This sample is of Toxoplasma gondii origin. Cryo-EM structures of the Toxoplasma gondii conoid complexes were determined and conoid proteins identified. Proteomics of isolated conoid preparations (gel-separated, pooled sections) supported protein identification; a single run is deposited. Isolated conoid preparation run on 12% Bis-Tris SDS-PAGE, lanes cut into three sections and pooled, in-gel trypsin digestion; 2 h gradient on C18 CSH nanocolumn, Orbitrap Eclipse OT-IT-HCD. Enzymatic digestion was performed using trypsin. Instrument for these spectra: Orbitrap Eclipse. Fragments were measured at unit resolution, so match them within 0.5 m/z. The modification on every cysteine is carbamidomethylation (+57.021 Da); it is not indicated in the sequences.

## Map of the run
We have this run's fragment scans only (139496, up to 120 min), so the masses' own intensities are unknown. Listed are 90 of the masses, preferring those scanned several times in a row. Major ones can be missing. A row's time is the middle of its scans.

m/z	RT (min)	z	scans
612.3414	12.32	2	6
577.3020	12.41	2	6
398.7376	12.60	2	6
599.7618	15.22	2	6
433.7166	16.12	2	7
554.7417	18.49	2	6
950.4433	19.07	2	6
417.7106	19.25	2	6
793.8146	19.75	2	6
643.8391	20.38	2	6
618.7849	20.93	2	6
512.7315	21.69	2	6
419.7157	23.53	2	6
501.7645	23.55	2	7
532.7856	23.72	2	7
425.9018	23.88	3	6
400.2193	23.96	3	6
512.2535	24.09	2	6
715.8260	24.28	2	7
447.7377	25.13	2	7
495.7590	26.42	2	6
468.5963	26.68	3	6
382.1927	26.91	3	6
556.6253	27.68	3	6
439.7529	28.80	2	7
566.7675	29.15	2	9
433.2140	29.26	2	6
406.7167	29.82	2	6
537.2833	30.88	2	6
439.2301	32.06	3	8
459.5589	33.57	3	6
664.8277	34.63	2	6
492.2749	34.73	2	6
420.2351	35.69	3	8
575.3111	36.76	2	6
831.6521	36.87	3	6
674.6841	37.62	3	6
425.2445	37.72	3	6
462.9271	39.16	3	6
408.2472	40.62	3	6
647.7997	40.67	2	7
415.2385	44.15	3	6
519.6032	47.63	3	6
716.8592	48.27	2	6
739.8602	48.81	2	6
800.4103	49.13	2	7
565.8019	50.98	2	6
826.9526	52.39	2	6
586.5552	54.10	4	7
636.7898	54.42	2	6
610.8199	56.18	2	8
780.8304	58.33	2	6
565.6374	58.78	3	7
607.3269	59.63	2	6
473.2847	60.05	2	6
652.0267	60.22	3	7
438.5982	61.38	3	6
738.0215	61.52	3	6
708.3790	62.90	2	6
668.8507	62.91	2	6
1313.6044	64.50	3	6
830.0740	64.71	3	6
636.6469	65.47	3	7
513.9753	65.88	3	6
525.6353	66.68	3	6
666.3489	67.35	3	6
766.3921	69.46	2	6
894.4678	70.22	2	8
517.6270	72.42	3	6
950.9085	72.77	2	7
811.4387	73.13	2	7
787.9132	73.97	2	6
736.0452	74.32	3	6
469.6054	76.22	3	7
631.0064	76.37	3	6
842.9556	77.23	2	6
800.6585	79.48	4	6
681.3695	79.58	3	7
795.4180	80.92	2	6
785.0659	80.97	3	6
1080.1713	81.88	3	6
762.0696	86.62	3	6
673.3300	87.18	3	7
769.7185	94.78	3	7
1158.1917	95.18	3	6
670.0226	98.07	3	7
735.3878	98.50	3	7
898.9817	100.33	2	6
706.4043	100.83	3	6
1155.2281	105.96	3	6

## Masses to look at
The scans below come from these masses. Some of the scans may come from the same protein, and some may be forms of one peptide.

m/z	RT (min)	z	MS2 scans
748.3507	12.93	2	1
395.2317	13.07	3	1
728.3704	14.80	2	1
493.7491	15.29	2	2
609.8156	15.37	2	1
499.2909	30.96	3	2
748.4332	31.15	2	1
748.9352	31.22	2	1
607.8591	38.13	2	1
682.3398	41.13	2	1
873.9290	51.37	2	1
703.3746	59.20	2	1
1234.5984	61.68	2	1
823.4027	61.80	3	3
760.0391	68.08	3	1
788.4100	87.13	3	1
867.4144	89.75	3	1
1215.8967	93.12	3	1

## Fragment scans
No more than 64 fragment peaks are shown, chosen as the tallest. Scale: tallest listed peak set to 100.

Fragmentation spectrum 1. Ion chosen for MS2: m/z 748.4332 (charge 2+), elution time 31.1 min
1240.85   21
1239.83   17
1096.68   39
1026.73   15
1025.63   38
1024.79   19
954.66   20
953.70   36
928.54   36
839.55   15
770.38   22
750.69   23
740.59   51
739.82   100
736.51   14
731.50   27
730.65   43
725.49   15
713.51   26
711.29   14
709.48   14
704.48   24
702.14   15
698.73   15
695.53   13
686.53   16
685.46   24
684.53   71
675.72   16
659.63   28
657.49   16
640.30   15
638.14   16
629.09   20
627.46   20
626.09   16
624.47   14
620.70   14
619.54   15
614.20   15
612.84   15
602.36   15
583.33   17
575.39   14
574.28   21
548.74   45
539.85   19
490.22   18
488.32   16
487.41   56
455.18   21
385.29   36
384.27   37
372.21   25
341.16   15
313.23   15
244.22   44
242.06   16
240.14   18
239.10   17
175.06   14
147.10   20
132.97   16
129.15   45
Fragment annotation: y1 = 147.10, y2 = 244.22, y3 = 372.21, y6 = 627.46, y8 = 839.55, y10 = 953.70, y11 = 1024.79, y12^2 = 548.74, y14 = 1239.83, y15^2 = 684.53, b9 = 770.38, b12 = 1025.63, y1-H2O = 129.15, y7-NH3 = 709.48, b2-H2O = 239.10, b2-NH3 = 240.14, b4-NH3 = 384.27, b5-NH3 = 455.18, b7-NH3 = 583.33, b8-NH3 = 640.30, precursor-H2O^2 = 739.82, y10+i = 954.66, b12+i = 1026.73
Best hit: QQSGAAGGLVGVVKPK
Confidence: secure
Other contenders: -

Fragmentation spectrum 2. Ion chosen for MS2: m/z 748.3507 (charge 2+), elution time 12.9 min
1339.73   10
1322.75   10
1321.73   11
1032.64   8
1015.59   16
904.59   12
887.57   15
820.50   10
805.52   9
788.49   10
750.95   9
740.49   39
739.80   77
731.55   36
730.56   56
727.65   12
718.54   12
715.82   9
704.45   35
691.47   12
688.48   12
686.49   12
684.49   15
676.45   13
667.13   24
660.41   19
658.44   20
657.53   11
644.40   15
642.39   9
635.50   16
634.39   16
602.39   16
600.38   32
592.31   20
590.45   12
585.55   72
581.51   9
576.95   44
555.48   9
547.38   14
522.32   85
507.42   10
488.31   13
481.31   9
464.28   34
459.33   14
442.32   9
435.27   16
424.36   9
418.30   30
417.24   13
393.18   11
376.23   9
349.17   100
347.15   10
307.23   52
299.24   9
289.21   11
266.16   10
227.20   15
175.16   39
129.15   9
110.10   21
Fragment annotation: y1 = 175.16, y3 = 418.30, y4 = 547.38, y5 = 676.45, y6 = 805.52, y7 = 904.59, y8 = 1032.64, y9^2 = 585.55, y10^2 = 667.13, b3 = 464.28, b4 = 592.31, b5 = 691.47, b6 = 820.50, b10 = 1321.73, y6-NH3 = 788.49, y8-NH3 = 1015.59, a2 = 299.24, precursor-H2O^2 = 739.80, immonium H = 110.10, b10+i = 1322.75
Best hit: YYHQVEEESRR
Confidence: secure
Other contenders: -

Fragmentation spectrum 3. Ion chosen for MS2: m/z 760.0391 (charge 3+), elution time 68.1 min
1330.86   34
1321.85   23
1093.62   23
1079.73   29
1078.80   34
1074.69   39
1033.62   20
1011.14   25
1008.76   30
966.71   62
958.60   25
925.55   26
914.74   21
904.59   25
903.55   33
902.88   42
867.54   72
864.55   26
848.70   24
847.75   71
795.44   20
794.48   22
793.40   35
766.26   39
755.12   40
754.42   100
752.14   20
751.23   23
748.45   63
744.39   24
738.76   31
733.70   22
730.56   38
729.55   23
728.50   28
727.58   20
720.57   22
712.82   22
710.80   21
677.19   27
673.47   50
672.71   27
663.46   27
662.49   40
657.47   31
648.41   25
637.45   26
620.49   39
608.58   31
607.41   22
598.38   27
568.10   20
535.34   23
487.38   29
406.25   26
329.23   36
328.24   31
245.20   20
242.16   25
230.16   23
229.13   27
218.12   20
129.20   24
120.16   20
Fragment annotation: y2 = 218.12, y4 = 406.25, y5 = 535.34, y6 = 648.41, y10 = 1078.80, y11^2 = 608.58, y13^2 = 730.56, y13^3 = 487.38, y14^2 = 766.26, y15^2 = 847.75, y18^2 = 1011.14, b3 = 329.23, b6 = 748.45, y1-H2O = 129.20, b11-H2O^2 = 620.49, b13-H2O^2 = 733.70, precursor-H2O^3 = 754.42, immonium F = 120.16, y10+i = 1079.73
Best hit: QEAQQYADEHGILFLETSAK
Confidence: secure
Other contenders: -

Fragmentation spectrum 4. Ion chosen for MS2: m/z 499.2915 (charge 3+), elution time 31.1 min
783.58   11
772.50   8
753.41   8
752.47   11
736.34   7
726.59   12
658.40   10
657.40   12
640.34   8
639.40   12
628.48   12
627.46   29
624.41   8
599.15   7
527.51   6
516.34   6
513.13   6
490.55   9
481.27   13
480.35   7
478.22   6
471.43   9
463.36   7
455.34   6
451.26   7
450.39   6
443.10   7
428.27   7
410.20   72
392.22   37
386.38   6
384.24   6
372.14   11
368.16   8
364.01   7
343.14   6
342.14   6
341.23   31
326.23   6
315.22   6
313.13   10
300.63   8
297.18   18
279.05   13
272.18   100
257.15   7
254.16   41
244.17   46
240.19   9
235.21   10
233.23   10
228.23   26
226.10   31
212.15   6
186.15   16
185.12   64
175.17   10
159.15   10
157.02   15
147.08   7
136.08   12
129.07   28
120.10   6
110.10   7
Same neutral mass as scan 1, in a different charge state and at about the same time. Shared peaks include that scan's y1, y2, y3 and y6.
Fragment annotation: y1 = 147.08, y2 = 244.17, y3 = 372.14, y4 = 471.43, y6 = 627.46, y7 = 726.59, b2 = 257.15, b6^2 = 272.18, b8 = 657.40, y2-H2O = 226.10, b2-NH3 = 240.19, b3-H2O = 326.23, b4-NH3 = 384.24, b8-H2O = 639.40, b9-H2O = 752.47, y1-H2O or b2^2 = 129.07, y6+i = 628.48
Best hit: QQSGAAGGLVGVVKPK
Confidence: secure
Other contenders: -

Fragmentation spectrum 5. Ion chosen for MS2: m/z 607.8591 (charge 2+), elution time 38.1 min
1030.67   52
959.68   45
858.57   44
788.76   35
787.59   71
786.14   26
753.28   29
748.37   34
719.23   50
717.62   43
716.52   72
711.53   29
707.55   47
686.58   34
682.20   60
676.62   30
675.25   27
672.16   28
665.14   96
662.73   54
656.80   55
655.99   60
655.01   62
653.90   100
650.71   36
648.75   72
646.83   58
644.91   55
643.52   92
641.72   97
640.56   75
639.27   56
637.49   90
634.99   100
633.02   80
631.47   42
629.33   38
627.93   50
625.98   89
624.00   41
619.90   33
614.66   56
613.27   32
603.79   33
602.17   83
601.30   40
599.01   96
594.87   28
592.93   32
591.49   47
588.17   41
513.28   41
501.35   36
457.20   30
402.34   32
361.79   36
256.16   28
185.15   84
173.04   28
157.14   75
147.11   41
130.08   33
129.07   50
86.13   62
Fragment annotation: y1 = 147.11, y4 = 402.34, y5 = 501.35, y6 = 629.33, y7 = 716.52, y8 = 787.59, y9 = 858.57, y10 = 959.68, y11 = 1030.67, b2 = 185.15, b3 = 256.16, a2 = 157.14, precursor-H2O^2 = 599.01, y7+i = 717.62, y8+i = 788.76
Best hit: LAATAASQVAAIK
Confidence: secure
Other contenders: -

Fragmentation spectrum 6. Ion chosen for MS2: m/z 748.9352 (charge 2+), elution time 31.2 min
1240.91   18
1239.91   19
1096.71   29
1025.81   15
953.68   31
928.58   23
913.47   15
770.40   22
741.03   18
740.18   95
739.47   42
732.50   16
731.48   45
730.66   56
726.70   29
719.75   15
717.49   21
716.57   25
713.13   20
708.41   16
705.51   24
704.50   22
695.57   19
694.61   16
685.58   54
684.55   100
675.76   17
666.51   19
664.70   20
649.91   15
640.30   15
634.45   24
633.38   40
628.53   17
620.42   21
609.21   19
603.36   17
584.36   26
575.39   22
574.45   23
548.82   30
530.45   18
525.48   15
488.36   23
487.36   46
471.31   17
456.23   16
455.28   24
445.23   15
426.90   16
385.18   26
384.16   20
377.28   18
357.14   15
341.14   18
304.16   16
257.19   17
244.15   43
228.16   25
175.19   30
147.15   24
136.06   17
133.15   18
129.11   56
Fragment annotation: y1 = 147.15, y2 = 244.15, y4 = 471.31, y7 = 726.70, y10 = 953.68, y14 = 1239.91, y14^2 = 620.42, y15^2 = 684.55, b2 = 257.19, b9 = 770.40, y1-H2O = 129.11, b4-NH3 = 384.16, b5-NH3 = 455.28, b8-NH3 = 640.30, precursor-H2O^2 = 739.47, y14+i = 1240.91
Best hit: QQSGAAGGLVGVVKPK via the M+1 peak
Confidence: secure
Other contenders: -

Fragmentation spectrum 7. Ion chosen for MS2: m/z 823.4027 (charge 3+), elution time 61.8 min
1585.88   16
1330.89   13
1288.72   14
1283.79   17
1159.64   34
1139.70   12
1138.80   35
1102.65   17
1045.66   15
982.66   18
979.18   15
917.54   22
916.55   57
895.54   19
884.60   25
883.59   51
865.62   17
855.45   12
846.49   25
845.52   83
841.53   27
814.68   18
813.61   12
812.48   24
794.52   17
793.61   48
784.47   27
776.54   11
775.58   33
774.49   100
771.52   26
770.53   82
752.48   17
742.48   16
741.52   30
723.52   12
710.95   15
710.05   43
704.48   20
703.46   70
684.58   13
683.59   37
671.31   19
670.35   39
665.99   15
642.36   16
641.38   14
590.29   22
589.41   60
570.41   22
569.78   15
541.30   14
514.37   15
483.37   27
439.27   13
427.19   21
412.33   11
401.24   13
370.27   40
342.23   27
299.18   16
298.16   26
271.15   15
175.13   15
Fragment annotation: y1 = 175.13, y5 = 589.41, y6 = 703.46, y7 = 774.49, y8 = 845.52, y9 = 916.55, y10 = 1045.66, y11 = 1102.65, y12 = 1159.64, y13 = 1288.72, y16 = 1585.88, y16^2 = 793.61, b4 = 271.15, b5 = 370.27, b6 = 483.37, b7 = 570.41, b8 = 641.38, b9 = 770.53, b18^2 = 812.48, y16-H2O^2 = 784.47, b9-H2O = 752.48, b10-H2O = 865.62, b25-H2O^2 = 1138.80, b10 or b20^2 = 883.59, y5+i = 590.29, y6+i = 704.48, b9+i = 771.52, y7+i = 775.58, y8+i = 846.49, y9+i = 917.54
Best hit: AAAGVISAEIPAEEGGEAAANPTSER
Confidence: secure
Other contenders: -

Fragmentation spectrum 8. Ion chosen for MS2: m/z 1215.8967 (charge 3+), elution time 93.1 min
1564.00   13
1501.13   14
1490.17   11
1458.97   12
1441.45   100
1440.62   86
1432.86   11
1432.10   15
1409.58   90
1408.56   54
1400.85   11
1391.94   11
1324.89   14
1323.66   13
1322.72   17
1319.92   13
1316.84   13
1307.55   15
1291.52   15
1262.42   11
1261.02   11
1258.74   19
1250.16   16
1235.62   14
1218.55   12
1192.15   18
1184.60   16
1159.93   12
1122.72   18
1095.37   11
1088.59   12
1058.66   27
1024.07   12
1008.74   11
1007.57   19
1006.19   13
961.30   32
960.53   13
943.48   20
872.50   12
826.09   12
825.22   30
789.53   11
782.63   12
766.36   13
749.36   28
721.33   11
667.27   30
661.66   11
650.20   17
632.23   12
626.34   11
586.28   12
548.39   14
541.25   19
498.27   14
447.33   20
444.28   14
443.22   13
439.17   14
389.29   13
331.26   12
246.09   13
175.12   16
Fragment annotation: no ion series assigned
Best hit: unidentified

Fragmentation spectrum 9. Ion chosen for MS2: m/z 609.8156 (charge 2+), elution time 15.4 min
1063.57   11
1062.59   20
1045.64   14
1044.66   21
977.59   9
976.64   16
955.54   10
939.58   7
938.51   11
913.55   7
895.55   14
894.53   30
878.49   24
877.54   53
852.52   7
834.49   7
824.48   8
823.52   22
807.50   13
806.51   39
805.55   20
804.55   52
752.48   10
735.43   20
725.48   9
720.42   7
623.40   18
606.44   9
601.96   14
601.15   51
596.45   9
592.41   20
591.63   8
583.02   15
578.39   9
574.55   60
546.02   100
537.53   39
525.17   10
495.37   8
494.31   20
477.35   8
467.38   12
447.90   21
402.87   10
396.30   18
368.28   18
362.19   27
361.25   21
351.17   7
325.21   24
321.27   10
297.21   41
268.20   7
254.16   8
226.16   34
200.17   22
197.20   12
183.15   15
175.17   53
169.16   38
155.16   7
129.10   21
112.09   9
Fragment annotation: y1 = 175.17, y3 = 494.31, y4 = 623.40, y5 = 752.48, y6 = 823.52, y7 = 894.53, y7^2 = 447.90, y9^2 = 546.02, y10^2 = 574.55, b2 = 129.10, b3 = 226.16, b4 = 325.21, b5 = 396.30, b6 = 467.38, b7 = 596.45, b8 = 725.48, b10 = 1044.66, y3-NH3 = 477.35, y4-NH3 = 606.44, b7-H2O = 578.39, a4 = 297.21, precursor-H2O^2 = 601.15, y3+i = 495.37, y6+i = 824.48, y7+i = 895.55, b10+i = 1045.64
Best hit: AGPVAAEEYRR
Confidence: secure
Other contenders: -

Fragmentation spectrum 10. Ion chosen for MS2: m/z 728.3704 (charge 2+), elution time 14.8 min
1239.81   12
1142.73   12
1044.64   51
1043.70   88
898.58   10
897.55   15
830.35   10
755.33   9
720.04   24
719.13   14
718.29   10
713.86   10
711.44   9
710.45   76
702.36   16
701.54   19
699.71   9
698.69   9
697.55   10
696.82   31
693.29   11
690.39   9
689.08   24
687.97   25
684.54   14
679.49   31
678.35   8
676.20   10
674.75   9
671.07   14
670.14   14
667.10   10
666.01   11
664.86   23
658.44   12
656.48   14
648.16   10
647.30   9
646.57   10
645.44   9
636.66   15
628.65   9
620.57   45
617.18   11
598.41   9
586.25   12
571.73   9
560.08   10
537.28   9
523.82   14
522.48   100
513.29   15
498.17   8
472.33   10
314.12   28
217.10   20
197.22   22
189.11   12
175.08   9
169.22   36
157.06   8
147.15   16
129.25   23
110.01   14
Fragment annotation: y1 = 147.15, y9 = 1043.70, y9^2 = 522.48, y10 = 1142.73, y11 = 1239.81, y11^2 = 620.57, b2 = 217.10, b3 = 314.12, a2 = 189.11, y9+i = 1044.64
Best hit: SEPVPEKQDEAVK
Confidence: secure
Other contenders: -

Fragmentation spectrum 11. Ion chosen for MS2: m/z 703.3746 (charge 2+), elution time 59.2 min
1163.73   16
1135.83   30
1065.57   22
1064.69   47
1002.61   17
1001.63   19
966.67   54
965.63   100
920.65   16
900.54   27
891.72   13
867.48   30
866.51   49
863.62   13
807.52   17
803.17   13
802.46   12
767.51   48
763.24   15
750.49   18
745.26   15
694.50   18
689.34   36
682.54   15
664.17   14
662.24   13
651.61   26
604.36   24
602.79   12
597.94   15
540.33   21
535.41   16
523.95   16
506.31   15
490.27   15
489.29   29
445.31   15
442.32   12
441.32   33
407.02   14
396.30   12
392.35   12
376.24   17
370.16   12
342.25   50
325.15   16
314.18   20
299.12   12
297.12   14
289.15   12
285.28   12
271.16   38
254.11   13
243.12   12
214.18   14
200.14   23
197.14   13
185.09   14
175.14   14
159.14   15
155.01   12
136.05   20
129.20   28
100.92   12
Fragment annotation: y1 = 175.14, y2 = 289.15, y3 = 376.24, y4 = 489.29, y5 = 604.36, y6 = 767.51, y7 = 866.51, y8 = 965.63, y9 = 1064.69, b2 = 129.20, b3 = 200.14, b4 = 271.16, b5 = 342.25, b6 = 441.32, b7 = 540.33, b9 = 802.46, a4 = 243.12, a5 = 314.18, precursor-H2O^2 = 694.50, immonium Y = 136.05, b6+i = 442.32, y7+i = 867.48, y8+i = 966.67, y9+i = 1065.57
Best hit: GAAAAVVVYDISNR
Confidence: secure
Other contenders: -

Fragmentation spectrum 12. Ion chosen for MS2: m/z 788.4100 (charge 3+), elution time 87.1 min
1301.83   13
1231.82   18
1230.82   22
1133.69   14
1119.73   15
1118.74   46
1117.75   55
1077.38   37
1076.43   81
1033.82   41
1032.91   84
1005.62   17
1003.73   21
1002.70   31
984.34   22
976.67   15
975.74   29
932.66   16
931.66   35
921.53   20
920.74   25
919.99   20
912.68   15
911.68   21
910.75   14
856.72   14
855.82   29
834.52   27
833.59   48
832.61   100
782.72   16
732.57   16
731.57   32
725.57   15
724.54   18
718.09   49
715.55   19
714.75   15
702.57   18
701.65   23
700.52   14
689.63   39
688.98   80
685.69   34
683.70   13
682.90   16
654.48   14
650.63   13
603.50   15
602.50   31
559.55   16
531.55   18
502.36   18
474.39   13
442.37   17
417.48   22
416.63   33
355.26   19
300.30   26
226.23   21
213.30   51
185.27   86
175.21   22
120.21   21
Fragment annotation: no ion series assigned
Best hit: no peptide assigned

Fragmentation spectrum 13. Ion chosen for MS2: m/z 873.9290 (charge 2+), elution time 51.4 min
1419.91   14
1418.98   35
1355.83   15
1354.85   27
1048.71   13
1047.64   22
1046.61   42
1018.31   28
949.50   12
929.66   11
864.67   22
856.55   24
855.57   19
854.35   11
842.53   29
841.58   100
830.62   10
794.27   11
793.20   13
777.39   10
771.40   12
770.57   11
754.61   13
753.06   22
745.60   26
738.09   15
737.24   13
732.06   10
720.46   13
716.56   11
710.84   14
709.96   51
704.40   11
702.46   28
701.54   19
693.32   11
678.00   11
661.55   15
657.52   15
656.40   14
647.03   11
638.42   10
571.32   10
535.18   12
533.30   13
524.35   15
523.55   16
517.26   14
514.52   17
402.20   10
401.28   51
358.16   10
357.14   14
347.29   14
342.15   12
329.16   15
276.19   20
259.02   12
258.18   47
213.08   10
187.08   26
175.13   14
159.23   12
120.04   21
Fragment annotation: y1 = 175.13, y3 = 401.28, y6 = 770.57, y8^2 = 523.55, y10^2 = 661.55, y11 = 1418.98, y11^2 = 709.96, y12^2 = 745.60, y14^2 = 830.62, b2 = 187.08, b3 = 258.18, b4 = 329.16, b7 = 702.46, a2 = 159.23, y4 or y8-H2O^2 = 514.52, immonium F = 120.04, y3+i = 402.20, y11+i = 1419.91
Best hit: SVAAPFEM(+15.99)QQQLPER
Confidence: secure
Other contenders: -

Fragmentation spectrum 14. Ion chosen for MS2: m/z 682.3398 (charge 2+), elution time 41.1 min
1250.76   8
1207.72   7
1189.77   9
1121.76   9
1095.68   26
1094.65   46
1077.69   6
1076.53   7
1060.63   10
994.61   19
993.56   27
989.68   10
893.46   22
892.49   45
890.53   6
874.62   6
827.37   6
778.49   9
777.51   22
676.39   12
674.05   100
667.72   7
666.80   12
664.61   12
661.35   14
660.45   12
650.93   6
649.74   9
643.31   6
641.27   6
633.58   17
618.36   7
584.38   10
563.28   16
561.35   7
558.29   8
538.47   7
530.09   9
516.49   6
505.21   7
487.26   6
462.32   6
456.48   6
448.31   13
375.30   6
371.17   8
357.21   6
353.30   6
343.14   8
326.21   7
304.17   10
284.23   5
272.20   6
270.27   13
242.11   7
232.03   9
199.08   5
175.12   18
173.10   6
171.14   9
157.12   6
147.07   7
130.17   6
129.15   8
Fragment annotation: y1 = 175.12, y4 = 448.31, y5 = 563.28, y6 = 676.39, y7 = 777.51, y8 = 892.49, y9 = 993.56, y10 = 1094.65, y12 = 1250.76, b2 = 171.14, b3 = 270.27, b4 = 371.17, b12 = 1189.77, y1-H2O = 157.12, y8-H2O = 874.62, y10-H2O = 1076.53, b4-H2O = 353.30, a7 = 660.45, y7+i = 778.49, y8+i = 893.46, y9+i = 994.61, y10-H2O+i = 1077.69, y10+i = 1095.68
Best hit: LGVTTDTLDSEGR
Confidence: secure
Other contenders: -

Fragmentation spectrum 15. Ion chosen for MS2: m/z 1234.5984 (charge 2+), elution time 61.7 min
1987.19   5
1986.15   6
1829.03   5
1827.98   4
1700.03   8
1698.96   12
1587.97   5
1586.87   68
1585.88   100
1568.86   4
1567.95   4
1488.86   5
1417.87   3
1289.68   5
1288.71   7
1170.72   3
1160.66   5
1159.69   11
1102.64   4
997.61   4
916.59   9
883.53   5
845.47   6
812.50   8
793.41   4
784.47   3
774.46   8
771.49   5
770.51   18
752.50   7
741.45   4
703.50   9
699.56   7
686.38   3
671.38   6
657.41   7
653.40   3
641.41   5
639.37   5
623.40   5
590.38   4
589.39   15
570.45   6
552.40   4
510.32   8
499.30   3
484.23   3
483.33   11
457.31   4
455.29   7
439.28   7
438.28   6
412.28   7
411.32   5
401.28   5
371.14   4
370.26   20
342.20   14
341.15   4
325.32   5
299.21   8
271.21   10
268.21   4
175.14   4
Same neutral mass as scan 7, in a different charge state and at about the same time. Shared peaks include that scan's y7, y8, y9, y11, y12, y13, y16 and y16^2.
Fragment annotation: y1 = 175.14, y5 = 589.39, y6 = 703.50, y7 = 774.46, y8 = 845.47, y9 = 916.59, y11 = 1102.64, y12 = 1159.69, y13 = 1288.71, y14 = 1417.87, y15 = 1488.86, y16 = 1585.88, y16^2 = 793.41, y17 = 1698.96, y18 = 1827.98, y20 = 1986.15, b4 = 271.21, b5 = 370.26, b6 = 483.33, b7 = 570.45, b8 = 641.41, b9 = 770.51, b10 = 883.53, y6-NH3 = 686.38, y16-H2O = 1567.95, y16-H2O^2 = 784.47, b7-H2O = 552.40, b8-H2O = 623.40, b9-H2O = 752.50, a5 = 342.20, b5+i = 371.14, b6+i = 484.23, y5+i = 590.38, b9+i = 771.49, y12+i = 1160.66, y13+i = 1289.68, y16+i = 1586.87, y17+i = 1700.03, y18+i = 1829.03, y20+i = 1987.19
Best hit: AAAGVISAEIPAEEGGEAAANPTSER
Confidence: secure
Other contenders: -

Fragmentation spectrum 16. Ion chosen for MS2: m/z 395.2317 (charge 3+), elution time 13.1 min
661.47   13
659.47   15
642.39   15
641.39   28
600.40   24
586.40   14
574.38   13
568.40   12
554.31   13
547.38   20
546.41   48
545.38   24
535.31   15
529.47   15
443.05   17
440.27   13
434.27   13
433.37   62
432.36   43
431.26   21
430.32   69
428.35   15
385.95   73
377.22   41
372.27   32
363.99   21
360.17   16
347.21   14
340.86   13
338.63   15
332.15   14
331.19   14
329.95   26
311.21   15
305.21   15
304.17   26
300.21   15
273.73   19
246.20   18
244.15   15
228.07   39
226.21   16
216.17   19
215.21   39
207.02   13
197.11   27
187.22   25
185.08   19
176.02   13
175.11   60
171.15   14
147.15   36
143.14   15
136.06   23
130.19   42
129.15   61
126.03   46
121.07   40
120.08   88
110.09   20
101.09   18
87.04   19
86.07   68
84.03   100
Fragment annotation: y1 = 175.11, y2 = 304.17, y3 = 432.36, y7^2 = 428.35, b2 = 228.07, b4 = 430.32, b7^2 = 377.22, b3-H2O = 311.21, b4+i = 431.26
Best hit: VKTTKPPQER
Confidence: favoured
Other contenders: -

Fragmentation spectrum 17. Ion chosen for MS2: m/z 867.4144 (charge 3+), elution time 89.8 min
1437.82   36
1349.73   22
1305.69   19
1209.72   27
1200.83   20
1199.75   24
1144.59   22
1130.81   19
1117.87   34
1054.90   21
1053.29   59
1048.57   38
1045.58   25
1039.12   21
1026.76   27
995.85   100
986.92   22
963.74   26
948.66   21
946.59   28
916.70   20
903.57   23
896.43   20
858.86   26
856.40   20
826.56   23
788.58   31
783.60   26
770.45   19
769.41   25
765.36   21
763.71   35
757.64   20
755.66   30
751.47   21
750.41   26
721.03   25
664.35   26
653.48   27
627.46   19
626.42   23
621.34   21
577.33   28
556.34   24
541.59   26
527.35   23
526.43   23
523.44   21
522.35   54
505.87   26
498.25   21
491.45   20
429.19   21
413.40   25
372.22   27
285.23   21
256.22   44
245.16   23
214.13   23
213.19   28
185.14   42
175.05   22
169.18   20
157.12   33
Fragment annotation: y9 = 1048.57, y12 = 1349.73, b4 = 285.23, b7 = 556.34, b11 = 826.56, b14^2 = 541.59, b16^2 = 626.42
Best hit: AAAAAEAAGAALAAAVEATGAQEEEEEK
Confidence: probable
Other contenders: -

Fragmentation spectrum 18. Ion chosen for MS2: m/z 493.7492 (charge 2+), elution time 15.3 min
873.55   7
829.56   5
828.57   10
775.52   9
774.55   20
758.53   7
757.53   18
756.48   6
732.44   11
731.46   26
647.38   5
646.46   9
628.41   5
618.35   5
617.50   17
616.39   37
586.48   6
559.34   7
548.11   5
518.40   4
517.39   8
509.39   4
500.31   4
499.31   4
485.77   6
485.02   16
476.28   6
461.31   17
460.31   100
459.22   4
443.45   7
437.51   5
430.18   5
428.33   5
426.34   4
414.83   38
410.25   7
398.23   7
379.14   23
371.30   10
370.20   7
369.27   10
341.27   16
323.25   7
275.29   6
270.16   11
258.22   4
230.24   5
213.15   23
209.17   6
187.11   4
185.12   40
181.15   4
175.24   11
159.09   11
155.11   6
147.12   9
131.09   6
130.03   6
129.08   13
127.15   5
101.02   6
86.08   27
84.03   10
Fragment annotation: y1 = 175.24, y4 = 460.31, y5 = 559.34, y6 = 616.39, y7 = 731.46, y8 = 828.57, y8^2 = 414.83, b2 = 159.09, b4 = 371.30, b5 = 428.33, y2-H2O = 258.22, b5-H2O = 410.25, b6-H2O = 509.39, a6 = 499.31, precursor-H2O^2 = 485.02, y4+i = 461.31, y6+i = 617.50, y7+i = 732.44, y8+i = 829.56
Best hit: TGPDGVPSTR
Confidence: secure
Other contenders: -

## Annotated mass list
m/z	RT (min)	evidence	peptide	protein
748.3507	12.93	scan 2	YYHQVEEESRR	Transmembrane protein (S8ERT0)
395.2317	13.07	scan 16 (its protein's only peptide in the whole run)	VKTTKPPQER (uncertain)	Ig-like domain-containing protein (A0A7J6KGI5), if the peptide is right (rests on one peptide)
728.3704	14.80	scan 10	SEPVPEKQDEAVK	pdi
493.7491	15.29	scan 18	TGPDGVPSTR	Transmembrane protein (S8ERT0)
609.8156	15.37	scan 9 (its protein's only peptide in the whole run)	AGPVAAEEYRR	Phosphatidate cytidylyltransferase (A0A125YJA6) (rests on one peptide)
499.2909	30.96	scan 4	QQSGAAGGLVGVVKPK	tRNA pseudouridine(55) synthase (A0A125YGW0)
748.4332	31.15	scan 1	QQSGAAGGLVGVVKPK	tRNA pseudouridine(55) synthase (A0A125YGW0)
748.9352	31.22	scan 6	QQSGAAGGLVGVVKPK via the M+1 peak	tRNA pseudouridine(55) synthase (A0A125YGW0)
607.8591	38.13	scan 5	LAATAASQVAAIK	SWI2/SNF2 Brahma-like putative (A0A125YUI6)
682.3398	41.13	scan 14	LGVTTDTLDSEGR	tRNA pseudouridine(55) synthase (A0A125YGW0)
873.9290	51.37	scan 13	SVAAPFEM(+15.99)QQQLPER	tRNA pseudouridine(55) synthase (A0A125YGW0)
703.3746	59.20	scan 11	GAAAAVVVYDISNR	Rab 5 (A0A125YT53)
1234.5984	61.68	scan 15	AAAGVISAEIPAEEGGEAAANPTSER	Transmembrane protein (S8ERT0)
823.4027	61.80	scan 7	AAAGVISAEIPAEEGGEAAANPTSER	Transmembrane protein (S8ERT0)
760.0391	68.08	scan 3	QEAQQYADEHGILFLETSAK	Rab 5 (A0A125YT53)
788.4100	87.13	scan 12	unassigned	-
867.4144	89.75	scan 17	AAAAAEAAGAALAAAVEATGAQEEEEEK	SWI2/SNF2 Brahma-like putative (A0A125YUI6)
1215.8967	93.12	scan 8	unassigned	-

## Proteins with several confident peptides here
- Scans 1, 4, 6, 13 and 14: 3 peptides of tRNA pseudouridine(55) synthase (TGME49_306520, A0A125YGW0). These scans cover residues 245-260, 363-375 and 461-475 of its 599 residues.
- Scans 2, 7, 15 and 18: 3 peptides of Transmembrane protein (TGME49_247440, S8ERT0). These scans cover residues 90-115, 162-171 and 332-342 of its 378 residues.
- Scans 3 and 11: 2 peptides of Rab 5 (TGME49_267810, A0A125YT53). These scans cover residues 116-129 and 171-190 of its 241 residues.
- Scans 5 and 17: 2 peptides of SWI2/SNF2 Brahma-like putative (TGME49_320300, A0A125YUI6). These scans cover residues 506-518 and 1237-1264 of its 1628 residues.